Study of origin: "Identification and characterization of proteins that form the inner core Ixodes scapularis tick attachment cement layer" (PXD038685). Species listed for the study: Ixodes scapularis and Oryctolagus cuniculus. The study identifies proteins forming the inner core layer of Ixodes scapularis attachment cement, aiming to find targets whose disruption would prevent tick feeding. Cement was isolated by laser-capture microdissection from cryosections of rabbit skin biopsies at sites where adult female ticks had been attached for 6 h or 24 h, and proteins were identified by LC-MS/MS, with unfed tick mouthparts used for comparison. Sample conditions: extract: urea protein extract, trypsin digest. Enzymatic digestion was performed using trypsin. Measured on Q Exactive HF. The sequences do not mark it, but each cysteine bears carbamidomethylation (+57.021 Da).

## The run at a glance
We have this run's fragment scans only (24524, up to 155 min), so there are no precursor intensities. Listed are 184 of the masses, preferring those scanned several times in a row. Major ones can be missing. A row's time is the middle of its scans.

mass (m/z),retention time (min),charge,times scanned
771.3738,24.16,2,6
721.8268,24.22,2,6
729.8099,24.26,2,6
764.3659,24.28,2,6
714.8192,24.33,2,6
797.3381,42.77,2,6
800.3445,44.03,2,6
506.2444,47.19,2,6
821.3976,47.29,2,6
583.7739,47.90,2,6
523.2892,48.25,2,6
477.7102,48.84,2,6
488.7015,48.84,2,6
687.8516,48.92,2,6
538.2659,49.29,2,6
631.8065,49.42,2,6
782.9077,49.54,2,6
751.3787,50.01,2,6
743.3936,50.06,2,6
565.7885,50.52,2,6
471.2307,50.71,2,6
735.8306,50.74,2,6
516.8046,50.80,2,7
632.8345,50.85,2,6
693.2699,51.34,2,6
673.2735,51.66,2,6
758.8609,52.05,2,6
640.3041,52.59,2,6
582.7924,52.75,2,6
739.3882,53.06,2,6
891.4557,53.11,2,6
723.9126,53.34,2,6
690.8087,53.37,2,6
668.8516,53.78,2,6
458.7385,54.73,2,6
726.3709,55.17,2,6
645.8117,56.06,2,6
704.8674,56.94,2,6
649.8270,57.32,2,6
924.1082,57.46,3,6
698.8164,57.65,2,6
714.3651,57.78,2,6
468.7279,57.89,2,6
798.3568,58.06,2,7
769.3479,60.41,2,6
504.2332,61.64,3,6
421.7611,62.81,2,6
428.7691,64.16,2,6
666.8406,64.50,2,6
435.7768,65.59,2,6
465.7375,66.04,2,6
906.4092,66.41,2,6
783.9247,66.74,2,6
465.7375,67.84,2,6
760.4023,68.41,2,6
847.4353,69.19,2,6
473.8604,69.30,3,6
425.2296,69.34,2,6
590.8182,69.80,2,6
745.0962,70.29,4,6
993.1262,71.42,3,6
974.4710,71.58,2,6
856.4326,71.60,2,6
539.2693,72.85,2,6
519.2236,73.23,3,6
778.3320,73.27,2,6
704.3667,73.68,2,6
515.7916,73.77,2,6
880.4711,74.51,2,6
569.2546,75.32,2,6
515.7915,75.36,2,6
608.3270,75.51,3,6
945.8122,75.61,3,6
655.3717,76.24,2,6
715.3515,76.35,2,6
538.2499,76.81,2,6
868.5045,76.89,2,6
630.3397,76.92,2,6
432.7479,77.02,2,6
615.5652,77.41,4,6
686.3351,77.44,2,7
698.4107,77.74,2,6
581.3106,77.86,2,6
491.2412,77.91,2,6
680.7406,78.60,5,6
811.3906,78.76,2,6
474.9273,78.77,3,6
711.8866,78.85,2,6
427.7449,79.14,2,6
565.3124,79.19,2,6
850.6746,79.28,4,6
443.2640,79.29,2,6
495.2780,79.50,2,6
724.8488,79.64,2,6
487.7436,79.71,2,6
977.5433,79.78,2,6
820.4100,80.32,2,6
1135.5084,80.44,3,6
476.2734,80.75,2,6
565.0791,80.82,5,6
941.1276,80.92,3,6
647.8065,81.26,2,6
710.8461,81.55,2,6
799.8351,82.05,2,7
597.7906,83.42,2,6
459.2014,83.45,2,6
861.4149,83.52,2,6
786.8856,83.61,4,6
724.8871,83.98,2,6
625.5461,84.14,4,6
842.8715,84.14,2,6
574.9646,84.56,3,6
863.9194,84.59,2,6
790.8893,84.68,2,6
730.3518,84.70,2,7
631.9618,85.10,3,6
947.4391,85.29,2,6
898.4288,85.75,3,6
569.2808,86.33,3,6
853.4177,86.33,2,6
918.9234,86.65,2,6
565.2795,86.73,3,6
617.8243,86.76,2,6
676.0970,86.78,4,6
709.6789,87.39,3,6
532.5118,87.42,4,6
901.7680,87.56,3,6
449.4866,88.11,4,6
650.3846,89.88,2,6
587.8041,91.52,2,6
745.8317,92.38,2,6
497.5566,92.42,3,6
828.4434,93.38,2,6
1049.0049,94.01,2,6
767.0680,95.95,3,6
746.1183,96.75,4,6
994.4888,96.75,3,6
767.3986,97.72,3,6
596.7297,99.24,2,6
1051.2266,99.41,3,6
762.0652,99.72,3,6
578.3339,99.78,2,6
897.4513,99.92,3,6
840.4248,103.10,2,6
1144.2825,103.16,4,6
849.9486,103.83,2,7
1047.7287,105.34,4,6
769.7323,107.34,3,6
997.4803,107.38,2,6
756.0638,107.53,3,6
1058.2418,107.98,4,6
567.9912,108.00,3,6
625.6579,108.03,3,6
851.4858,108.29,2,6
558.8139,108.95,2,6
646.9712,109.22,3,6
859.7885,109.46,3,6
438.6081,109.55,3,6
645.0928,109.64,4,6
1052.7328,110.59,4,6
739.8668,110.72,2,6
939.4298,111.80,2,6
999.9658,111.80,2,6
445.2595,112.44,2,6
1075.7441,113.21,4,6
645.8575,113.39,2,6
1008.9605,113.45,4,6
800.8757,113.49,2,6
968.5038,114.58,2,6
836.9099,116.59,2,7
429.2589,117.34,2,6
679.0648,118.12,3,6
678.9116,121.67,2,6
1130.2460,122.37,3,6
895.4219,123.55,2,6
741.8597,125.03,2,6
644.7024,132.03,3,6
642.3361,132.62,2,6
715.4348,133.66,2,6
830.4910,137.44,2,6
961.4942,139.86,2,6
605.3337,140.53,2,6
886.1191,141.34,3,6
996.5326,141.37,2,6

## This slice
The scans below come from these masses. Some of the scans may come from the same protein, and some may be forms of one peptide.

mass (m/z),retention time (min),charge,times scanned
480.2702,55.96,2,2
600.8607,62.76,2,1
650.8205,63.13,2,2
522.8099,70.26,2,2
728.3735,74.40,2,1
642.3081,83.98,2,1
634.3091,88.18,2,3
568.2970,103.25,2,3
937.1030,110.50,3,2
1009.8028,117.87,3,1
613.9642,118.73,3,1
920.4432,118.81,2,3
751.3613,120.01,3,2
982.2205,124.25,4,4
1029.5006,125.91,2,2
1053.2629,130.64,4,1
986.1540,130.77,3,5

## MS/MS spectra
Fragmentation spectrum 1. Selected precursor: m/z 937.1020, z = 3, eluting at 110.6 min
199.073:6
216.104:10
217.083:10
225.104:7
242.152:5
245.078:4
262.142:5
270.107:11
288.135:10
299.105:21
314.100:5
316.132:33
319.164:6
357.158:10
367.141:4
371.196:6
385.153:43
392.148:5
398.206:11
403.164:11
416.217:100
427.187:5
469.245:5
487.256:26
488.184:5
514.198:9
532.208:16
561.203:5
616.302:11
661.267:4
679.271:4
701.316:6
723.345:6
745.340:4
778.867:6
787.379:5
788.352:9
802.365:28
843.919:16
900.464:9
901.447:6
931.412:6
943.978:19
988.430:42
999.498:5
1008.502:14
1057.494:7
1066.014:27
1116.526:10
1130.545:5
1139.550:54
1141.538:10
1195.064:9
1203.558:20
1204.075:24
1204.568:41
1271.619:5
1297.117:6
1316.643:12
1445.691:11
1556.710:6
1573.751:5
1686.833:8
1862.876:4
Interpretation: DTWEFDESILQELSKGEGEEAPGDK
Estimated confidence: confident, 99%
From: Putative vitellogenin-2 (A0A4D5RG15)
Marked peaks: 199.073: b2-18 | 217.083: b2 | 242.152: internal LQ | 245.078: internal DE | 262.142: y2 | 288.135: internal TW | 316.132: internal WE | 319.164: y3 | 371.196: internal LQE | 385.153: b3-18 | 392.148: internal EFD | 398.206: y4-18 | 403.164: b3 | 416.217: y4 | 427.187: internal EEAP | 469.245: y5-18 | 487.256: y5 | 514.198: b4-18 | 532.208: b4 | 616.302: y6 | 661.267: b5-18 | 679.271: b5 | 723.345: y14^2 | 745.340: y7 | 778.867: y15-17^2 | 787.379: y15^2 | 802.365: y8 | 843.919: y16^2 | 900.464: y17^2 | 931.412: y9 | 943.978: y18^2 | 988.430: y10 | 999.498: y19-18^2 | 1008.502: y19^2 | 1057.494: y20-17^2 | 1066.014: y20^2 | 1116.526: y11 | 1130.545: y21-18^2 | 1139.550: y21^2 | 1195.064: y22-18^2 | 1203.558: y12 | 1204.075: y22^2 | 1204.568: y22^2 iso1 | 1297.117: y23^2 | 1316.643: y13 | 1445.691: y14 | 1556.710: y15-17 | 1573.751: y15 | 1686.833: y16

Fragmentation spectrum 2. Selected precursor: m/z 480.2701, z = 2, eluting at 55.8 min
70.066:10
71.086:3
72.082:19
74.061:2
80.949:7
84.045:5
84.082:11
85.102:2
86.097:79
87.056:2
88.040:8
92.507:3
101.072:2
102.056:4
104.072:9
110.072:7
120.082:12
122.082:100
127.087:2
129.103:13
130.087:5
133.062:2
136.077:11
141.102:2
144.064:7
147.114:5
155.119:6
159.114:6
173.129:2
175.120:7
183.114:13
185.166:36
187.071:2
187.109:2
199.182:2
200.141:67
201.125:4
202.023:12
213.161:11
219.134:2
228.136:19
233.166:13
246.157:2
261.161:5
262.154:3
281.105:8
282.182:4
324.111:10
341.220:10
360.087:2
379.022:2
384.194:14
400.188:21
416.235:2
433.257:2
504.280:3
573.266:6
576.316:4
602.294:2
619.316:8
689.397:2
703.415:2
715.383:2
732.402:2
Interpretation: unassigned

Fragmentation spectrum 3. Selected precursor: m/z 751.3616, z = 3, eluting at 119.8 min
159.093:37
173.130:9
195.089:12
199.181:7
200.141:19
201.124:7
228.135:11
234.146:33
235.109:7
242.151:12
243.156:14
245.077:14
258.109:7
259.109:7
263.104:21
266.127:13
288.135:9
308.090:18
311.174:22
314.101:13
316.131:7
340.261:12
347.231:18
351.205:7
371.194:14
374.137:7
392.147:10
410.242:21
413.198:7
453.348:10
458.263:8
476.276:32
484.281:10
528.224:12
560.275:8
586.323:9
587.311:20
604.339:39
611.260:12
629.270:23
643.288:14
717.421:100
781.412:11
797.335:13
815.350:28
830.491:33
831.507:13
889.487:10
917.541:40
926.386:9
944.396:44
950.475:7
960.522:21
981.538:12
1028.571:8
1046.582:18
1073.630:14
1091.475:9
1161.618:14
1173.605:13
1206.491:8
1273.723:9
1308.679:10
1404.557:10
Interpretation: GHAFDTWEFDESILQELSK
Estimated confidence: confident, 99%
From: Putative vitellogenin-2 (A0A4D5RG15)
Marked peaks: 159.093: immonium W | 173.130: internal SI-28 | 195.089: b2 | 201.124: internal SI | 234.146: y2 | 235.109: internal FD-28 | 242.151: internal LQ | 245.077: internal DE | 258.109: internal QE | 263.104: internal FD | 266.127: b3 | 288.135: internal TW | 316.131: internal WE | 347.231: y3 | 371.194: internal LQE | 374.137: internal EFD-18 | 392.147: internal EFD | 413.198: b4 | 458.263: y4-18 | 476.276: y4 | 484.281: internal ILQE | 528.224: b5 | 586.323: y5-18 | 587.311: y5-17 | 604.339: y5 | 611.260: b6-18 | 629.270: b6 | 717.421: y6 | 797.335: b7-18 | 815.350: b7 | 830.491: y7 | 917.541: y8 | 926.386: b8-18 | 944.396: b8 | 1028.571: y9-18 | 1046.582: y9 | 1091.475: b9 | 1161.618: y10 | 1206.491: b10 | 1308.679: y11 | 1404.557: b12-18

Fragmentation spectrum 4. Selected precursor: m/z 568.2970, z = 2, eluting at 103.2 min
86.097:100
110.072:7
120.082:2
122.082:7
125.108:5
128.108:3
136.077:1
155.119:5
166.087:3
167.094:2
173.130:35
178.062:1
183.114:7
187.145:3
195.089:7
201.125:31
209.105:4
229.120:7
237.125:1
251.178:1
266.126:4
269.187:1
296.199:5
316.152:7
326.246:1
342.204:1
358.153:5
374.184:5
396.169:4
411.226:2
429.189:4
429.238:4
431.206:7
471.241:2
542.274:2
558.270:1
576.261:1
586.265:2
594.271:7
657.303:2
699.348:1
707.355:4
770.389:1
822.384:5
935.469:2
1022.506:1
Interpretation: LSLDLYGHAF
Estimated confidence: confident, 99%
From: Putative vitellogenin-2 (A0A4D5RG15)
Marked peaks: 86.097: immonium L/I | 110.072: immonium H | 120.082: immonium F | 136.077: immonium Y | 166.087: y1 | 167.094: internal GH-28 | 173.130: a2 | 183.114: b2-18 | 195.089: internal GH | 201.125: b2 | 209.105: internal HA | 229.120: internal LD | 237.125: y2 | 266.126: internal GHA | 296.199: b3-18 | 316.152: internal SLD | 342.204: internal LDL | 358.153: internal YGH | 374.184: y3 | 411.226: b4-18 | 429.189: internal YGHA | 429.238: b4 | 431.206: y4 | 471.241: internal LYGH | 594.271: y5 | 707.355: y6 | 822.384: y7 | 935.469: y8 | 1022.506: y9

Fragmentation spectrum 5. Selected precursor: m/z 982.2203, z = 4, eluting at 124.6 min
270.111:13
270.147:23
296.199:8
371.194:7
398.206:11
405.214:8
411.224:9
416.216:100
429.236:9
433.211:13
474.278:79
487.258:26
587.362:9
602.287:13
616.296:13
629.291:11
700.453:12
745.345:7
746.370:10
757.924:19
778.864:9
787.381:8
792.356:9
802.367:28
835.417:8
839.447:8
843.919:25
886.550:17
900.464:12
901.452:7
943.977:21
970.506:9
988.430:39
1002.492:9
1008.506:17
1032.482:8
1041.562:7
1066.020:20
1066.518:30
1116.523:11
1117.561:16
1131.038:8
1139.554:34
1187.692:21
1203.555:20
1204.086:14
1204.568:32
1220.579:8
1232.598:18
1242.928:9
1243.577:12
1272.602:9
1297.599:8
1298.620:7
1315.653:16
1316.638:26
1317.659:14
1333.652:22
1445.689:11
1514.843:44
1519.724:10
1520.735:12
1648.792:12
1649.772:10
Relative to scan 1, the neutral mass is about 1116.57 Da heavier. The peaks in common include that scan's y15^2, y16^2, y17^2, y18^2, y19^2, y20^2, y21^2 and y22^2. Shifted by that mass: scan 1's b2 to 1333.652 (b12 here), b3 to 1519.724 (b13 here), b4 to 1648.792 (b14 here).
Interpretation: LSLDLYGHAFDTWEFDESILQELSKGEGEEAPGDK
Estimated confidence: confident, 99%
From: Putative vitellogenin-2 (A0A4D5RG15)
Marked peaks: 270.111: internal PGD | 296.199: b3-18 | 371.194: internal LQE | 398.206: y4-18 | 411.224: b4-18 | 416.216: y4 | 429.236: b4 | 487.258: y5 | 602.287: y12^2 | 616.296: y6 | 745.345: y7 | 778.864: y15-17^2 | 787.381: y15^2 | 802.367: y8 | 835.417: y16-17^2 | 843.919: y16^2 | 900.464: y17^2 | 943.977: y18^2 | 970.506: b9 | 988.430: y10 | 1008.506: y19^2 | 1066.020: y20^2 | 1066.518: y20^2 iso1 | 1116.523: y11 | 1117.561: b10 | 1131.038: y21-17^2 | 1139.554: y21^2 | 1203.555: y12 | 1204.086: y22^2 | 1232.598: b11 | 1298.620: y13-18 | 1315.653: b12-18 | 1316.638: y13 | 1333.652: b12 | 1445.689: y14 | 1519.724: b13 | 1520.735: b13 iso1 | 1648.792: b14

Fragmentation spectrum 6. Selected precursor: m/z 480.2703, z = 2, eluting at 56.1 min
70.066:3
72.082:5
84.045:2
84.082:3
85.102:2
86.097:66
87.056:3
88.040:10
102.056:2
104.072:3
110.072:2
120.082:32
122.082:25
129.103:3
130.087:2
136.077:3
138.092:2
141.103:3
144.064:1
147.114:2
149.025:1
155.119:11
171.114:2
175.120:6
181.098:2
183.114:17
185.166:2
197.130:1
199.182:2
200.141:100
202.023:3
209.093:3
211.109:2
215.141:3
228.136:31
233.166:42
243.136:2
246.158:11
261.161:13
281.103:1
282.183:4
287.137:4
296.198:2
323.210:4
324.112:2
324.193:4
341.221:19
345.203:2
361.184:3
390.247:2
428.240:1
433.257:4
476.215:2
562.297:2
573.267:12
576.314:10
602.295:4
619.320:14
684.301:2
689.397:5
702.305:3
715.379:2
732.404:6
Interpretation: NLLGESK[+43.0058]R
Estimated confidence: fairly confident, 85%
Other possibilities: something unlisted (doubtful, 15%)
From: Putative vitellogenin-2 (A0A4D5RG15)
Marked peaks: 84.045: immonium E-18 | 86.097: immonium L/I | 87.056: a1 | 102.056: immonium E | 171.114: internal LG | 175.120: y1 | 200.141: a2 | 211.109: b2-17 | 228.136: b2 | 323.210: b3-18 | 324.193: b3-17 | 341.221: b3 | 433.257: y3 | 562.297: y4 | 602.295: y5-17 | 619.320: y5 | 715.379: y6-17 | 732.404: y6

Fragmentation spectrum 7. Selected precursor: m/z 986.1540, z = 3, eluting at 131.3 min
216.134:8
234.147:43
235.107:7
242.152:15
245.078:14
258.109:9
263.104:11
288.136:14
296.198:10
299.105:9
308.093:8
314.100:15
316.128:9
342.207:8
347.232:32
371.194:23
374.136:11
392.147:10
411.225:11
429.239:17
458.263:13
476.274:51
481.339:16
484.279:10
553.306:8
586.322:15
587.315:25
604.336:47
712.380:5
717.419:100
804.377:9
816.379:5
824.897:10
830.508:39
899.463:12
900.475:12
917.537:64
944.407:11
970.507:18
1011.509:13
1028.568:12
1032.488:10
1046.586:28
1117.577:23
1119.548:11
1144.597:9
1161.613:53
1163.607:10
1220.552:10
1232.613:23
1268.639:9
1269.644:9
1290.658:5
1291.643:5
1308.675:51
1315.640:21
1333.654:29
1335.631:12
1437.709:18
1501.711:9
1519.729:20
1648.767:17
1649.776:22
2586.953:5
Against scan 3, this peptide measures about 704.38 Da heavier. Recurring here: scan 3's y4, y5, y6, y7, y8, y9, y10 and y11. Moved by the same mass: scan 3's b2 to 899.463 (b8 here), b3 to 970.507 (b9 here), b4 to 1117.577 (b10 here), b5 to 1232.613 (b11 here), b6 to 1333.654 (b12 here).
Interpretation: LSLDLYGHAFDTWEFDESILQELSK
Estimated confidence: confident, 99%
From: Putative vitellogenin-2 (A0A4D5RG15)
Marked peaks: 216.134: y2-18 | 234.147: y2 | 242.152: internal LQ | 245.078: internal DE | 258.109: internal QE | 263.104: internal FD | 288.136: internal TW | 296.198: b3-18 | 342.207: internal LDL | 347.232: y3 | 371.194: internal LQE | 374.136: internal EFD-18 | 392.147: internal EFD | 411.225: b4-18 | 429.239: b4 | 458.263: y4-18 | 476.274: y4 | 484.279: internal ILQE | 586.322: y5-18 | 587.315: y5-17 | 604.336: y5 | 717.419: y6 | 824.897: b14^2 | 830.508: y7 | 899.463: b8 | 917.537: y8 | 970.507: b9 | 1028.568: y9-18 | 1046.586: y9 | 1117.577: b10 | 1144.597: y10-17 | 1161.613: y10 | 1232.613: b11 | 1290.658: y11-18 | 1291.643: y11-17 | 1308.675: y11 | 1315.640: b12-18 | 1333.654: b12 | 1437.709: y12 | 1501.711: b13-18 | 1519.729: b13 | 1648.767: b14 | 1649.776: b14 iso1

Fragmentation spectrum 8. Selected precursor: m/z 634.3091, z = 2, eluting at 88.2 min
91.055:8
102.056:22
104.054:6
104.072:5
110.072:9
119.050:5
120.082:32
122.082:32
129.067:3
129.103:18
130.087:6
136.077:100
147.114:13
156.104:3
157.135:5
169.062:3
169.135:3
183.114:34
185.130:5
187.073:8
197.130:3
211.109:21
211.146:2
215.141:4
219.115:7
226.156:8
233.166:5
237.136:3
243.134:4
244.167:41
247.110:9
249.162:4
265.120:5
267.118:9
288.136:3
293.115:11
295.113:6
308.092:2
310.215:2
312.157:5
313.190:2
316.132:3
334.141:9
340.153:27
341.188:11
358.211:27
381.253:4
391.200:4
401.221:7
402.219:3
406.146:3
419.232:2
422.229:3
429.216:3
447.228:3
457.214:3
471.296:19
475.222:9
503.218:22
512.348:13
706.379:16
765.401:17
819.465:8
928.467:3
Interpretation: [-17.0265]-QVEYMYINPK
Estimated confidence: confident, 99%
From: Putative vitellogenin-2 (A0A4D5RG15)
Marked peaks: 102.056: immonium E | 104.054: immonium M | 129.103: y1-18 | 130.087: y1-17 | 136.077: immonium Y | 147.114: y1 | 183.114: a2 | 211.109: b2 | 226.156: y2-18 | 244.167: y2 | 265.120: internal EY-28 | 267.118: internal YM-28 | 293.115: internal EY | 295.113: internal YM | 312.157: a3 | 340.153: b3 | 341.188: y3-17 | 358.211: y3 | 391.200: internal YIN | 471.296: y4 | 475.222: a4 | 503.218: b4 | 765.401: y6 | 928.467: y7

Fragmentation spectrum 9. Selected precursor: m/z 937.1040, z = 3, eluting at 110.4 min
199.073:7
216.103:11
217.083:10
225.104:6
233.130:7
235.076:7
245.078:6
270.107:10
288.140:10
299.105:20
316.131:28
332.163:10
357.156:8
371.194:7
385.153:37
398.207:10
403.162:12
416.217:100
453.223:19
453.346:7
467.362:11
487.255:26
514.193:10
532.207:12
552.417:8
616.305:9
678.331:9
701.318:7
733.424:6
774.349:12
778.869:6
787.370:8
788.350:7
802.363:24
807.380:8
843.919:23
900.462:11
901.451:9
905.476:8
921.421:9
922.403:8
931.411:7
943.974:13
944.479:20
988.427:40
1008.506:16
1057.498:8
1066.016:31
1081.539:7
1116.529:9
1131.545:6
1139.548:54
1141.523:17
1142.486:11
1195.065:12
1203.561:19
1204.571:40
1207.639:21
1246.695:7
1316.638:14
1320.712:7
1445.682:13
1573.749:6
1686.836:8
Same precursor as scan 1 and at about the same time. The peaks in common include scan 1's y15^2, y16, y16^2, y17^2, y18^2, y19^2, y20^2 and y21^2.
Interpretation: DTWEFDESILQELSKGEGEEAPGDK
Estimated confidence: confident, 99%
From: Putative vitellogenin-2 (A0A4D5RG15)
Marked peaks: 199.073: b2-18 | 217.083: b2 | 245.078: internal DE | 316.131: internal WE | 371.194: internal LQE | 385.153: b3-18 | 398.207: y4-18 | 403.162: b3 | 416.217: y4 | 487.255: y5 | 514.193: b4-18 | 532.207: b4 | 616.305: y6 | 778.869: y15-17^2 | 787.370: y15^2 | 802.363: y8 | 843.919: y16^2 | 900.462: y17^2 | 931.411: y9 | 943.974: y18^2 | 944.479: y18^2 iso1 | 988.427: y10 | 1008.506: y19^2 | 1057.498: y20-17^2 | 1066.016: y20^2 | 1116.529: y11 | 1139.548: y21^2 | 1195.065: y22-18^2 | 1203.561: y12 | 1316.638: y13 | 1445.682: y14 | 1573.749: y15 | 1686.836: y16

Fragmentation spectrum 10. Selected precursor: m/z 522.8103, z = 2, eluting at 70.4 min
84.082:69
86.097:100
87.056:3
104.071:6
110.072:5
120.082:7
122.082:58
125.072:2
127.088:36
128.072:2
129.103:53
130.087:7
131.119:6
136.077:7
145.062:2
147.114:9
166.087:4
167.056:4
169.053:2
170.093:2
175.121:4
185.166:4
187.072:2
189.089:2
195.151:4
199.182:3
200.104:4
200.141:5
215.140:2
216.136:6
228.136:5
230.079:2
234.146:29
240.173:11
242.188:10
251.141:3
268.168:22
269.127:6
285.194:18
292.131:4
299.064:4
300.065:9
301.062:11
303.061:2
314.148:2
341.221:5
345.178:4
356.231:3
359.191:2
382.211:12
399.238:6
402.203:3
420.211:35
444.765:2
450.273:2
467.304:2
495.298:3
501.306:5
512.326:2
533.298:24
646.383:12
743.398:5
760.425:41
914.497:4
Interpretation: LK[+43.0058]NLLGESK
Estimated confidence: leaning, 80%
Other possibilities: [+43.0058]-LKNLLGESK (doubtful, 10%)
From: Putative vitellogenin-2 (A0A4D5RG15)
Marked peaks for the leading candidate: 84.082: immonium K-17 | 86.097: immonium L/I | 87.056: immonium N | 129.103: y1-18 | 130.087: y1-17 | 147.114: y1 | 187.072: internal GE | 200.141: internal NL-28 | 216.136: y2-18 | 228.136: internal NL | 234.146: y2 | 268.168: b2-17 | 285.194: b2 | 341.221: internal NLL | 345.178: y3-18 | 382.211: b3-17 | 399.238: b3 | 402.203: y4-18 | 420.211: y4 | 495.298: b4-17 | 512.326: b4 | 533.298: y5 | 646.383: y6 | 743.398: y7-17 | 760.425: y7 | 914.497: y8-17

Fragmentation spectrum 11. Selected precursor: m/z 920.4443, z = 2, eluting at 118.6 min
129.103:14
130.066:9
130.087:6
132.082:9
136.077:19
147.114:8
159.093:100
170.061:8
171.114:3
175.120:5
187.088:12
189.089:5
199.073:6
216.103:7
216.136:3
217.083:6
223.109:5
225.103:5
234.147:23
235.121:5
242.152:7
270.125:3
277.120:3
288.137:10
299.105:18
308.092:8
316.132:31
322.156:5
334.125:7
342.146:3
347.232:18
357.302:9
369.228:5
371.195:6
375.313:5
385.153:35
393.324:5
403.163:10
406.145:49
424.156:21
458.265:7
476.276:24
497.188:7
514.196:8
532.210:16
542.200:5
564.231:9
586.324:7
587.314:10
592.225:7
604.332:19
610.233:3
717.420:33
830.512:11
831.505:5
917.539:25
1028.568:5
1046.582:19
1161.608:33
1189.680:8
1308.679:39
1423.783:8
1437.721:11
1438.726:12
Against scan 3, the neutral mass is about 412.19 Da lighter. The peaks in common include that scan's y3, y4, y5, y6, y8, y9, y10 and y11. Moved by the same mass: that scan's b6 to 217.083 (b2 here), b7 to 403.163 (b3 here), b8 to 532.210 (b4 here).
Interpretation: DTWEFDESILQELSK
Estimated confidence: confident, 99%
From: Putative vitellogenin-2 (A0A4D5RG15)
Marked peaks: 129.103: y1-18 | 130.087: y1-17 | 147.114: y1 | 159.093: immonium W | 189.089: a2 | 199.073: b2-18 | 216.136: y2-18 | 217.083: b2 | 234.147: y2 | 242.152: internal LQ | 270.125: internal TW-18 | 277.120: internal EF | 288.137: internal TW | 316.132: internal WE | 347.232: y3 | 371.195: internal LQE | 385.153: b3-18 | 403.163: b3 | 458.265: y4-18 | 476.276: y4 | 514.196: b4-18 | 532.210: b4 | 586.324: y5-18 | 587.314: y5-17 | 604.332: y5 | 717.420: y6 | 830.512: y7 | 917.539: y8 | 1028.568: y9-18 | 1046.582: y9 | 1161.608: y10 | 1308.679: y11 | 1437.721: y12 | 1438.726: y12 iso1

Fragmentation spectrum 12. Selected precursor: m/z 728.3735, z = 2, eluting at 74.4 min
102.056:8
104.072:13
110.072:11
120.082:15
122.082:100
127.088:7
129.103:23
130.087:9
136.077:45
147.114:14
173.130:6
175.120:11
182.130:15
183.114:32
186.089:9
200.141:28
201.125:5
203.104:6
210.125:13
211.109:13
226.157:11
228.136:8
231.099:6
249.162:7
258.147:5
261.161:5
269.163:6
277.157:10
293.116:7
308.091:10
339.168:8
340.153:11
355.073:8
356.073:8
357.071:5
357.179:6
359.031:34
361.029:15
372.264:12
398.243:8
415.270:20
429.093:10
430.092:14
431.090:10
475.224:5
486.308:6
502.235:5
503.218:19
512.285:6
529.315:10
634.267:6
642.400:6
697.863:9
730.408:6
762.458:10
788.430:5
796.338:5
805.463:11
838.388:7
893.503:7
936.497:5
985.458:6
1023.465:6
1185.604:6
Interpretation: QVEYMYINPK[+43.0058]K
Estimated confidence: fairly confident, 90%
From: Putative vitellogenin-2 (A0A4D5RG15)
Marked peaks: 102.056: immonium E | 129.103: y1-18 | 130.087: y1-17 | 136.077: immonium Y | 147.114: y1 | 200.141: a2 | 210.125: b2-18 | 211.109: b2-17 | 228.136: b2 | 339.168: b3-18 | 340.153: b3-17 | 357.179: b3 | 398.243: y3-17 | 415.270: y3 | 502.235: b4-18 | 503.218: b4-17 | 512.285: y4-17 | 529.315: y4 | 642.400: y5 | 788.430: y6-17 | 796.338: b6-18 | 805.463: y6 | 936.497: y7 | 1023.465: b8-18

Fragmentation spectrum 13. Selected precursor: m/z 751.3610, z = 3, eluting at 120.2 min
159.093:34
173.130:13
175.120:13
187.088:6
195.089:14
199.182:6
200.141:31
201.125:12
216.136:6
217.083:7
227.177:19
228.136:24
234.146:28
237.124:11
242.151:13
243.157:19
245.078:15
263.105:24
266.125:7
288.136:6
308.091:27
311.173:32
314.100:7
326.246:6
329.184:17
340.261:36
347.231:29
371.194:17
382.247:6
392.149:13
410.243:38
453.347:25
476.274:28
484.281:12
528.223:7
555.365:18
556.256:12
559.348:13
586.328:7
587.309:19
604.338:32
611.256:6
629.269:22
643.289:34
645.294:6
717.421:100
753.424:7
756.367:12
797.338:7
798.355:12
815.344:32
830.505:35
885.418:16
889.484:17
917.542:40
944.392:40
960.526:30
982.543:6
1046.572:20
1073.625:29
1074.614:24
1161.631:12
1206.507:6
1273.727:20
The same precursor as scan 3 and at about the same time. Recurring here: scan 3's y2, y3, y4, y5, y6, y7, y8 and y9.
Interpretation: GHAFDTWEFDESILQELSK
Estimated confidence: confident, 99%
From: Putative vitellogenin-2 (A0A4D5RG15)
Marked peaks: 159.093: immonium W | 173.130: internal SI-28 | 195.089: b2 | 199.182: internal IL-28 | 201.125: internal SI | 216.136: y2-18 | 217.083: internal DT | 227.177: internal IL | 234.146: y2 | 242.151: internal LQ | 245.078: internal DE | 263.105: internal FD | 266.125: b3 | 288.136: internal TW | 347.231: y3 | 371.194: internal LQE | 392.149: internal EFD | 476.274: y4 | 484.281: internal ILQE | 528.223: b5 | 586.328: y5-18 | 587.309: y5-17 | 604.338: y5 | 611.256: b6-18 | 629.269: b6 | 717.421: y6 | 797.338: b7-18 | 815.344: b7 | 830.505: y7 | 917.542: y8 | 944.392: b8 | 1046.572: y9 | 1206.507: b10

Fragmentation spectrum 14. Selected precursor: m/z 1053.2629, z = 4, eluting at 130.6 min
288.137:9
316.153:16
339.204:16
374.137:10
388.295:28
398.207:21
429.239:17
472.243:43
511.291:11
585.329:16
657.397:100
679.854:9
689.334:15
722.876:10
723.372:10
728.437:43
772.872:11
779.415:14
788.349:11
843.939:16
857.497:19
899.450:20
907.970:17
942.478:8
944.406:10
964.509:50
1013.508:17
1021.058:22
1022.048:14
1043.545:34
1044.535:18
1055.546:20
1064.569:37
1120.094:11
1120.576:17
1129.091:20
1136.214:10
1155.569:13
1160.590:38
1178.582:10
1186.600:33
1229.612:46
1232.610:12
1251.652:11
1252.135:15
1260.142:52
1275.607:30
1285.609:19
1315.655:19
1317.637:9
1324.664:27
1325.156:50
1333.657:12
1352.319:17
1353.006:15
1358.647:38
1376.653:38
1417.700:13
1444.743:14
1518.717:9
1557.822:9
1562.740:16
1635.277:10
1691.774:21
Interpretation: [+43.0058]-LSLDLYGHAFDTWEFDESILQELSKGEGEEAPGDKLK
Estimated confidence: tentative, 45%
Other possibilities: something unlisted (tentative, 55%)
From: Putative vitellogenin-2 (A0A4D5RG15), if the peptide is right
Marked peaks: 288.137: internal TW | 316.153: internal SLD | 339.204: b3-18 | 388.295: y3 | 398.207: internal PGDK | 429.239: y8^2 | 472.243: b4 | 511.291: internal PGDKL | 585.329: b5 | 657.397: y6 | 722.876: y14^2 | 723.372: y14^2 iso1 | 728.437: y7 | 772.872: b13-18^2 | 779.415: y15^2 | 843.939: y16^2 | 899.450: y17-17^2 | 907.970: y17^2 | 942.478: b8 | 964.509: y18^2 | 1013.508: b9 | 1021.058: y19^2 | 1043.545: y10 | 1064.569: y20^2 | 1120.094: y21-18^2 | 1120.576: y21-17^2 | 1129.091: y21^2 | 1155.569: y11-17 | 1160.590: b10 | 1186.600: y22^2 | 1229.612: y12 | 1260.142: y23^2 | 1275.607: b11 | 1315.655: y24-18^2 | 1317.637: b35^3 | 1324.664: y24^2 | 1325.156: y24^2 iso1 | 1358.647: b12-18 | 1376.653: b12 | 1417.700: y25^2 | 1444.743: y14 | 1557.822: y15 | 1562.740: b13 | 1691.774: b14

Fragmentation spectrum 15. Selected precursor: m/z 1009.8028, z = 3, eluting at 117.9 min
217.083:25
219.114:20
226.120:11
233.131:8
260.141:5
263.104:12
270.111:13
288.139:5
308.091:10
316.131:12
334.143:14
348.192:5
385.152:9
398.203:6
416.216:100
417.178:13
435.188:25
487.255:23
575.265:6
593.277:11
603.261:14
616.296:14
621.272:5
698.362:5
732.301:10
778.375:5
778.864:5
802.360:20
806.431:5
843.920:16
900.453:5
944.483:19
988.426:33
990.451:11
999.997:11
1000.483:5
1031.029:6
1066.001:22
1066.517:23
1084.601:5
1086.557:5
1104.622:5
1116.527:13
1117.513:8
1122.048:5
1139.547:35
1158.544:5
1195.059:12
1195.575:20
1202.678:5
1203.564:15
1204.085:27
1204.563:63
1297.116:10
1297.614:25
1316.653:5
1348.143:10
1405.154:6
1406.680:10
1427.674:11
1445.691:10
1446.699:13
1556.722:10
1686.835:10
Relative to scan 9, this peptide measures about 218.10 Da heavier. Recurring here: that scan's y12, y13, y14, y16, y16^2, y17^2, y20^2 and y21^2. Moved by the same mass: that scan's b2 to 435.188 (b4 here), b3 to 621.272 (b5 here).
Interpretation: AFDTWEFDESILQELSKGEGEEAPGDK
Estimated confidence: confident, 99%
From: Putative vitellogenin-2 (A0A4D5RG15)
Marked peaks: 217.083: internal DT | 219.114: b2 | 226.120: internal APG | 260.141: internal TW-28 | 263.104: internal FD | 270.111: internal PGD | 288.139: internal TW | 316.131: b3-18 | 334.143: b3 | 398.203: y4-18 | 416.216: y4 | 417.178: b4-18 | 435.188: b4 | 487.255: y5 | 593.277: y12-18^2 | 603.261: b5-18 | 616.296: y6 | 621.272: b5 | 732.301: b6-18 | 778.375: y15-18^2 | 778.864: y15-17^2 | 802.360: y8 | 843.920: y16^2 | 900.453: y17^2 | 988.426: y10 | 999.997: y19-17^2 | 1066.001: y20^2 | 1116.527: y11 | 1139.547: y21^2 | 1195.059: y22-18^2 | 1195.575: y22-17^2 | 1203.564: y12 | 1204.085: y22^2 | 1297.116: y23^2 | 1297.614: b23-18^2 | 1316.653: y13 | 1405.154: y25^2 | 1427.674: y14-18 | 1445.691: y14 | 1446.699: y14 iso1 | 1556.722: y15-17 | 1686.835: y16

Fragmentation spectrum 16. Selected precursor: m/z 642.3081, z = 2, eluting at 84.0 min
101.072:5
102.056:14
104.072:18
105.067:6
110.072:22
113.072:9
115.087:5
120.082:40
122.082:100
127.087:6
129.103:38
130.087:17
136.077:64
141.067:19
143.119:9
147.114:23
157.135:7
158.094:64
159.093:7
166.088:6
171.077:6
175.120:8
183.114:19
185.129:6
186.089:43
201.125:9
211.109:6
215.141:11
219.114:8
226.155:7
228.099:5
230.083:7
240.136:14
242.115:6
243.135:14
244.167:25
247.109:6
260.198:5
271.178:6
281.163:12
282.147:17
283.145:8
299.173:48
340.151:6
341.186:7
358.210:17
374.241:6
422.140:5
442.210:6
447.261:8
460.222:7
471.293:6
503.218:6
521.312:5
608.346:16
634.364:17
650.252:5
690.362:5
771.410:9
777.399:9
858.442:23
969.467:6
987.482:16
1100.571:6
Relative to scan 8, this peptide measures about 16.00 Da heavier. Recurring here: that scan's b2, b3, b4, y1, y2, y3 and y4.
Interpretation: [-17.0265]-QVEYM[+15.9949]YINPK
Estimated confidence: confident, 99%
From: Putative vitellogenin-2 (A0A4D5RG15)
Marked peaks: 101.072: immonium Q | 102.056: immonium E | 129.103: y1-18 | 130.087: y1-17 | 136.077: immonium Y | 147.114: y1 | 183.114: a2 | 211.109: b2 | 226.155: y2-18 | 244.167: y2 | 340.151: b3 | 341.186: y3-17 | 358.210: y3 | 471.293: y4 | 503.218: b4 | 634.364: y5 | 650.252: b5

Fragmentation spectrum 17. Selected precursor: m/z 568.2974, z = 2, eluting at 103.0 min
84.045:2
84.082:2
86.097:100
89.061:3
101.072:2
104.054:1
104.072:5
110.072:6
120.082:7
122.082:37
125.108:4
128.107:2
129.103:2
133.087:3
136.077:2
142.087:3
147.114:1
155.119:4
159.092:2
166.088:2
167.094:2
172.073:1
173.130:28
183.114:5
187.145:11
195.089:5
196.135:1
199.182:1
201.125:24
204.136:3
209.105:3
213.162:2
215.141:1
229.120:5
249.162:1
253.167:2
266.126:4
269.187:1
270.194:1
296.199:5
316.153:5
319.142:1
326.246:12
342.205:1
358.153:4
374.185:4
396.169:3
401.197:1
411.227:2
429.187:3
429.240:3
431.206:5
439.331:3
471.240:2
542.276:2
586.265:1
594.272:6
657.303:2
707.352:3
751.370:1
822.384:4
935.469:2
Same precursor as scan 4 and at about the same time. Shared peaks include scan 4's b4, y1, y3, y4, y5, y6, y7 and y8.
Interpretation: LSLDLYGHAF
Estimated confidence: confident, 99%
From: Putative vitellogenin-2 (A0A4D5RG15)
Marked peaks: 86.097: immonium L/I | 110.072: immonium H | 120.082: immonium F | 136.077: immonium Y | 166.088: y1 | 167.094: internal GH-28 | 173.130: a2 | 183.114: b2-18 | 195.089: internal GH | 201.125: b2 | 209.105: internal HA | 229.120: internal LD | 266.126: internal GHA | 296.199: b3-18 | 316.153: internal SLD | 342.205: internal LDL | 358.153: internal YGH | 374.185: y3 | 411.227: b4-18 | 429.240: b4 | 431.206: y4 | 471.240: internal LYGH | 594.272: y5 | 707.352: y6 | 822.384: y7 | 935.469: y8

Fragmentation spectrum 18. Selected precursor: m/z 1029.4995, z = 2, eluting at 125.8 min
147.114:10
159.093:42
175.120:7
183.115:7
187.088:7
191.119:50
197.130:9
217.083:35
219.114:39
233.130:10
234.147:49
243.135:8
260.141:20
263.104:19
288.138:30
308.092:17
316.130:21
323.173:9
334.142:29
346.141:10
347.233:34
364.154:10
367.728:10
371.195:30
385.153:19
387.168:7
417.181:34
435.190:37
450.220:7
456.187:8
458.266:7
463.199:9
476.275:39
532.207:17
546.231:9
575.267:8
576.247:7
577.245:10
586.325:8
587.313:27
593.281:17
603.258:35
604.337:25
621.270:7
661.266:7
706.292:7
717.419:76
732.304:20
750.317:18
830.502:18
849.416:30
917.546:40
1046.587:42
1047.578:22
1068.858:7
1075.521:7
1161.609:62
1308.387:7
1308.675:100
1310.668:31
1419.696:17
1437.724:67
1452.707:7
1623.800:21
Relative to scan 13, this peptide measures about 194.08 Da lighter. Recurring here: scan 13's y2, y3, y4, y5, y6, y7, y8 and y9. Moved by the same mass: that scan's b5 to 334.142 (b3 here), b6 to 435.190 (b4 here), b7 to 621.270 (b5 here), b8 to 750.317 (b6 here).
Interpretation: AFDTWEFDESILQELSK
Estimated confidence: confident, 99%
From: Putative vitellogenin-2 (A0A4D5RG15)
Marked peaks: 147.114: y1 | 159.093: immonium W | 191.119: a2 | 217.083: internal DT | 219.114: b2 | 234.147: y2 | 243.135: internal EL | 260.141: internal TW-28 | 263.104: internal FD | 288.138: internal TW | 316.130: b3-18 | 334.142: b3 | 346.141: internal FDT-18 | 347.233: y3 | 364.154: internal FDT | 371.195: internal LQE | 417.181: b4-18 | 435.190: b4 | 458.266: y4-18 | 463.199: internal WEF | 476.275: y4 | 532.207: internal DTWE | 586.325: y5-18 | 587.313: y5-17 | 593.281: a5 | 603.258: b5-18 | 604.337: y5 | 621.270: b5 | 717.419: y6 | 732.304: b6-18 | 750.317: b6 | 830.502: y7 | 917.546: y8 | 1046.587: y9 | 1161.609: y10 | 1308.675: y11 | 1419.696: y12-18 | 1437.724: y12 | 1623.800: y13

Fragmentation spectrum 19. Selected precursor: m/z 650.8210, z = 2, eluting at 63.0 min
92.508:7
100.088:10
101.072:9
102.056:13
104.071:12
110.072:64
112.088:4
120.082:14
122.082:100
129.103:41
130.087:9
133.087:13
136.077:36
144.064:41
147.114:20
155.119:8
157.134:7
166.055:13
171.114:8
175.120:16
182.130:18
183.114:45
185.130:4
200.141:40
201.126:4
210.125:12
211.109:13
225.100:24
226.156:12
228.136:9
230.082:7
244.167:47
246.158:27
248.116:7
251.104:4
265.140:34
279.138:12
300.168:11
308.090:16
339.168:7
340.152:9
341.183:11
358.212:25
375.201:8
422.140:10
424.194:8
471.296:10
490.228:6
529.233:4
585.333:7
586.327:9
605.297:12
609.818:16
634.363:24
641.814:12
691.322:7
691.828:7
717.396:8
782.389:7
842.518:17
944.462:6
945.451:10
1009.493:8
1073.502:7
Relative to scan 16, the neutral mass is about 17.03 Da heavier. Shared peaks include scan 16's y1, y2, y3, y4 and y5. Shifted by that mass: scan 16's b2 to 228.136.
Interpretation: QVEYM[+15.9949]YINPK
Estimated confidence: confident, 99%
From: Putative vitellogenin-2 (A0A4D5RG15)
Marked peaks: 101.072: a1 | 102.056: immonium E | 129.103: y1-18 | 130.087: y1-17 | 136.077: immonium Y | 147.114: y1 | 200.141: a2 | 210.125: b2-18 | 211.109: b2-17 | 226.156: y2-18 | 228.136: b2 | 244.167: y2 | 339.168: b3-18 | 340.152: b3-17 | 341.183: y3-17 | 358.212: y3 | 424.194: internal M[+15.9949]YI | 471.296: y4 | 634.363: y5 | 641.814: precursor-18^2 | 717.396: y6-64 | 944.462: y7 | 1073.502: y8

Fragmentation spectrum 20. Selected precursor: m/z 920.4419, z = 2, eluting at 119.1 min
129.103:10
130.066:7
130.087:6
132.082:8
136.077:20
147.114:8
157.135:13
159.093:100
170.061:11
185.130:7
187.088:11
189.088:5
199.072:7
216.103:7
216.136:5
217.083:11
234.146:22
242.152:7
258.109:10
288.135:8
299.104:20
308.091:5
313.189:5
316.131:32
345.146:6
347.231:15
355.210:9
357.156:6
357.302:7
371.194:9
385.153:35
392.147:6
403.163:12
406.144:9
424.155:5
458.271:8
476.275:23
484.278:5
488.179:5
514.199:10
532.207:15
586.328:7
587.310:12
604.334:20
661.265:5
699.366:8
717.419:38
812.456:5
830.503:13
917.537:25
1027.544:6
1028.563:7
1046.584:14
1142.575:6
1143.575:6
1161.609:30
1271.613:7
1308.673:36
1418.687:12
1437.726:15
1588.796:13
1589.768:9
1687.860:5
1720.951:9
Same precursor as scan 11. Recurring here: that scan's y5, y6, y7, y8, y9, y10, y11 and y12.
Interpretation: DTWEFDESILQELSK
Estimated confidence: confident, 99%
From: Putative vitellogenin-2 (A0A4D5RG15)
Marked peaks: 129.103: y1-18 | 130.087: y1-17 | 147.114: y1 | 159.093: immonium W | 189.088: a2 | 199.072: b2-18 | 216.136: y2-18 | 217.083: b2 | 234.146: y2 | 242.152: internal LQ | 258.109: internal QE | 288.135: internal TW | 316.131: internal WE | 347.231: y3 | 371.194: internal LQE | 385.153: b3-18 | 392.147: internal EFD | 403.163: b3 | 476.275: y4 | 484.278: internal ILQE | 514.199: b4-18 | 532.207: b4 | 586.328: y5-18 | 587.310: y5-17 | 604.334: y5 | 661.265: b5-18 | 717.419: y6 | 830.503: y7 | 917.537: y8 | 1028.563: y9-18 | 1046.584: y9 | 1161.609: y10 | 1308.673: y11 | 1437.726: y12

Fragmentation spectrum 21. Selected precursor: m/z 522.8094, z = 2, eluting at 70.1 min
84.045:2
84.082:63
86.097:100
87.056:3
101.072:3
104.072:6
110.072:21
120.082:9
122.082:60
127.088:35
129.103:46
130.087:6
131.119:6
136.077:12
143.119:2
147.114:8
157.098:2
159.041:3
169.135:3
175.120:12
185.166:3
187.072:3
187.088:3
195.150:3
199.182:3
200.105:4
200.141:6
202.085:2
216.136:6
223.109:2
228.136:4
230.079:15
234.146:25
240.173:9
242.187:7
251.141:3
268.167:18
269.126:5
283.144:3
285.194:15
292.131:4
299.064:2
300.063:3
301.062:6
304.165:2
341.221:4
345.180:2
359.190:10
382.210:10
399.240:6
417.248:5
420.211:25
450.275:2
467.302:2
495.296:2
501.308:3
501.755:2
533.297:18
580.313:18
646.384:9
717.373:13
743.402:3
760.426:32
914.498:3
Interpretation: LK[+43.0058]NLLGESK
Estimated confidence: leaning, 80%
Other possibilities: [+43.0058]-LKNLLGESK (doubtful, 10%)
From: Putative vitellogenin-2 (A0A4D5RG15)
Marked peaks for the leading candidate: 84.045: immonium E-18 | 84.082: immonium K-17 | 86.097: immonium L/I | 87.056: immonium N | 129.103: y1-18 | 130.087: y1-17 | 147.114: y1 | 216.136: y2-18 | 234.146: y2 | 268.167: b2-17 | 285.194: b2 | 341.221: internal NLL | 345.180: y3-18 | 382.210: b3-17 | 399.240: b3 | 420.211: y4 | 495.296: b4-17 | 533.297: y5 | 646.384: y6 | 743.402: y7-17 | 760.426: y7 | 914.498: y8-17

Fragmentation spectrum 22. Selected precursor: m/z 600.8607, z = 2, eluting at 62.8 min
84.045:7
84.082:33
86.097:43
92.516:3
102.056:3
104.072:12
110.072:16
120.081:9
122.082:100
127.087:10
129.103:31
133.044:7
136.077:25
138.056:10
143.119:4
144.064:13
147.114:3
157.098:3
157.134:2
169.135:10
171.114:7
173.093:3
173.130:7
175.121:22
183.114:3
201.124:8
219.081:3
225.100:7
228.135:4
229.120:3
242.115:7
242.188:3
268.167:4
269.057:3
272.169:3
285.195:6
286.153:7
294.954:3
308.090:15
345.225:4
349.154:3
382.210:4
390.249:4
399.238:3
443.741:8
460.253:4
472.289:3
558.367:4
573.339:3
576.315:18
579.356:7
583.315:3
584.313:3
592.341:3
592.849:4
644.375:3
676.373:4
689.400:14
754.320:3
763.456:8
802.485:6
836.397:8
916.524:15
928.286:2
Interpretation: [+43.0058]-LKNLLGESKR
Estimated confidence: leaning, 75%
Other possibilities: LK[+43.0058]NLLGESKR (doubtful, 10%)
From: Putative vitellogenin-2 (A0A4D5RG15)
Marked peaks for the leading candidate: 84.045: immonium E-18 | 84.082: immonium K-17 | 86.097: immonium L/I | 102.056: immonium E | 129.103: a1 | 157.098: b1 | 175.121: y1 | 268.167: b2-17 | 285.195: b2 | 382.210: b3-17 | 390.249: y3 | 399.238: b3 | 576.315: y5 | 689.400: y6 | 802.485: y7 | 916.524: y8

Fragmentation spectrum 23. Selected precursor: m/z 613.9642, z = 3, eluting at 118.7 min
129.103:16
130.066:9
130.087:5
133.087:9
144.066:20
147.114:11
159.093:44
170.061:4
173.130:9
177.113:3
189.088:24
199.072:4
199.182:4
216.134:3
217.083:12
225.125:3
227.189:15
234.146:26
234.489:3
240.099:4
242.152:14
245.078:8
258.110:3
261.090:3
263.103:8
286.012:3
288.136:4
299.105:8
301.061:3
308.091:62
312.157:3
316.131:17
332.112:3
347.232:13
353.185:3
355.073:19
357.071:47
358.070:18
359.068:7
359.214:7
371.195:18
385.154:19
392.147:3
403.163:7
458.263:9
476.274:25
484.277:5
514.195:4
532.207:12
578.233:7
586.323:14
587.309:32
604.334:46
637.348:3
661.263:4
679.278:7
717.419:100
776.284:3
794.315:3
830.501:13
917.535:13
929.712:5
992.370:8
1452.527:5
The same neutral mass as scan 20, in a different charge state and at about the same time. Recurring here: that scan's y1, y2, y3, y4, y5, y6, y7 and y8.
Interpretation: DTWEFDESILQELSK
Estimated confidence: confident, 99%
From: Putative vitellogenin-2 (A0A4D5RG15)
Marked peaks: 129.103: y1-18 | 130.087: y1-17 | 147.114: y1 | 159.093: immonium W | 189.088: a2 | 199.072: b2-18 | 216.134: y2-18 | 217.083: b2 | 234.146: y2 | 240.099: internal QE-18 | 242.152: internal LQ | 245.078: internal DE | 258.110: internal QE | 263.103: internal FD | 288.136: internal TW | 316.131: internal WE | 332.112: internal DES | 347.232: y3 | 353.185: internal LQE-18 | 359.214: y6^2 | 371.195: internal LQE | 385.154: b3-18 | 392.147: internal EFD | 403.163: b3 | 458.263: y4-18 | 476.274: y4 | 484.277: internal ILQE | 514.195: b4-18 | 532.207: b4 | 578.233: internal WEFD | 586.323: y5-18 | 587.309: y5-17 | 604.334: y5 | 661.263: b5-18 | 679.278: b5 | 717.419: y6 | 776.284: b6-18 | 830.501: y7 | 917.535: y8 | 992.370: b8-18

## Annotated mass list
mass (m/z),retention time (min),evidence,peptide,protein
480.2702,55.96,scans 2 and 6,NLLGESK[+43.0058]R,Putative vitellogenin-2 (A0A4D5RG15)
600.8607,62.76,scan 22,[+43.0058]-LKNLLGESKR (site uncertain),Putative vitellogenin-2 (A0A4D5RG15)
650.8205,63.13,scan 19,QVEYM[+15.9949]YINPK,Putative vitellogenin-2 (A0A4D5RG15)
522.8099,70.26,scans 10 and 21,LK[+43.0058]NLLGESK (site uncertain),Putative vitellogenin-2 (A0A4D5RG15)
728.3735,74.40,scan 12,QVEYMYINPK[+43.0058]K,Putative vitellogenin-2 (A0A4D5RG15)
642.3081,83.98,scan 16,[-17.0265]-QVEYM[+15.9949]YINPK,Putative vitellogenin-2 (A0A4D5RG15)
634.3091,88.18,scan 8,[-17.0265]-QVEYMYINPK,Putative vitellogenin-2 (A0A4D5RG15)
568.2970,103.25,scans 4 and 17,LSLDLYGHAF,Putative vitellogenin-2 (A0A4D5RG15)
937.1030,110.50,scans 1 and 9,DTWEFDESILQELSKGEGEEAPGDK,Putative vitellogenin-2 (A0A4D5RG15)
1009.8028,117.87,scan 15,AFDTWEFDESILQELSKGEGEEAPGDK,Putative vitellogenin-2 (A0A4D5RG15)
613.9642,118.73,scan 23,DTWEFDESILQELSK,Putative vitellogenin-2 (A0A4D5RG15)
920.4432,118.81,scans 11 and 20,DTWEFDESILQELSK,Putative vitellogenin-2 (A0A4D5RG15)
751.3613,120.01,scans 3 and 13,GHAFDTWEFDESILQELSK,Putative vitellogenin-2 (A0A4D5RG15)
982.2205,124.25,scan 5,LSLDLYGHAFDTWEFDESILQELSKGEGEEAPGDK,Putative vitellogenin-2 (A0A4D5RG15)
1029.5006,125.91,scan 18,AFDTWEFDESILQELSK,Putative vitellogenin-2 (A0A4D5RG15)
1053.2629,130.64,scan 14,[+43.0058]-LSLDLYGHAFDTWEFDESILQELSKGEGEEAPGDKLK (only a guess),"Putative vitellogenin-2 (A0A4D5RG15), if the peptide is right"
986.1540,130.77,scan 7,LSLDLYGHAFDTWEFDESILQELSK,Putative vitellogenin-2 (A0A4D5RG15)

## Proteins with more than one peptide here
- Scans 1, 3, 4, 5, 6, 7, 8, 9, 10, 11, 12, 13, 15, 16, 17, 18, 19, 20, 21, 22 and 23: 13 peptides of Putative vitellogenin-2 (A0A4D5RG15). These scans cover residues 774-818 and 846-856 of its 1537 residues. Scan 14 may belong here too.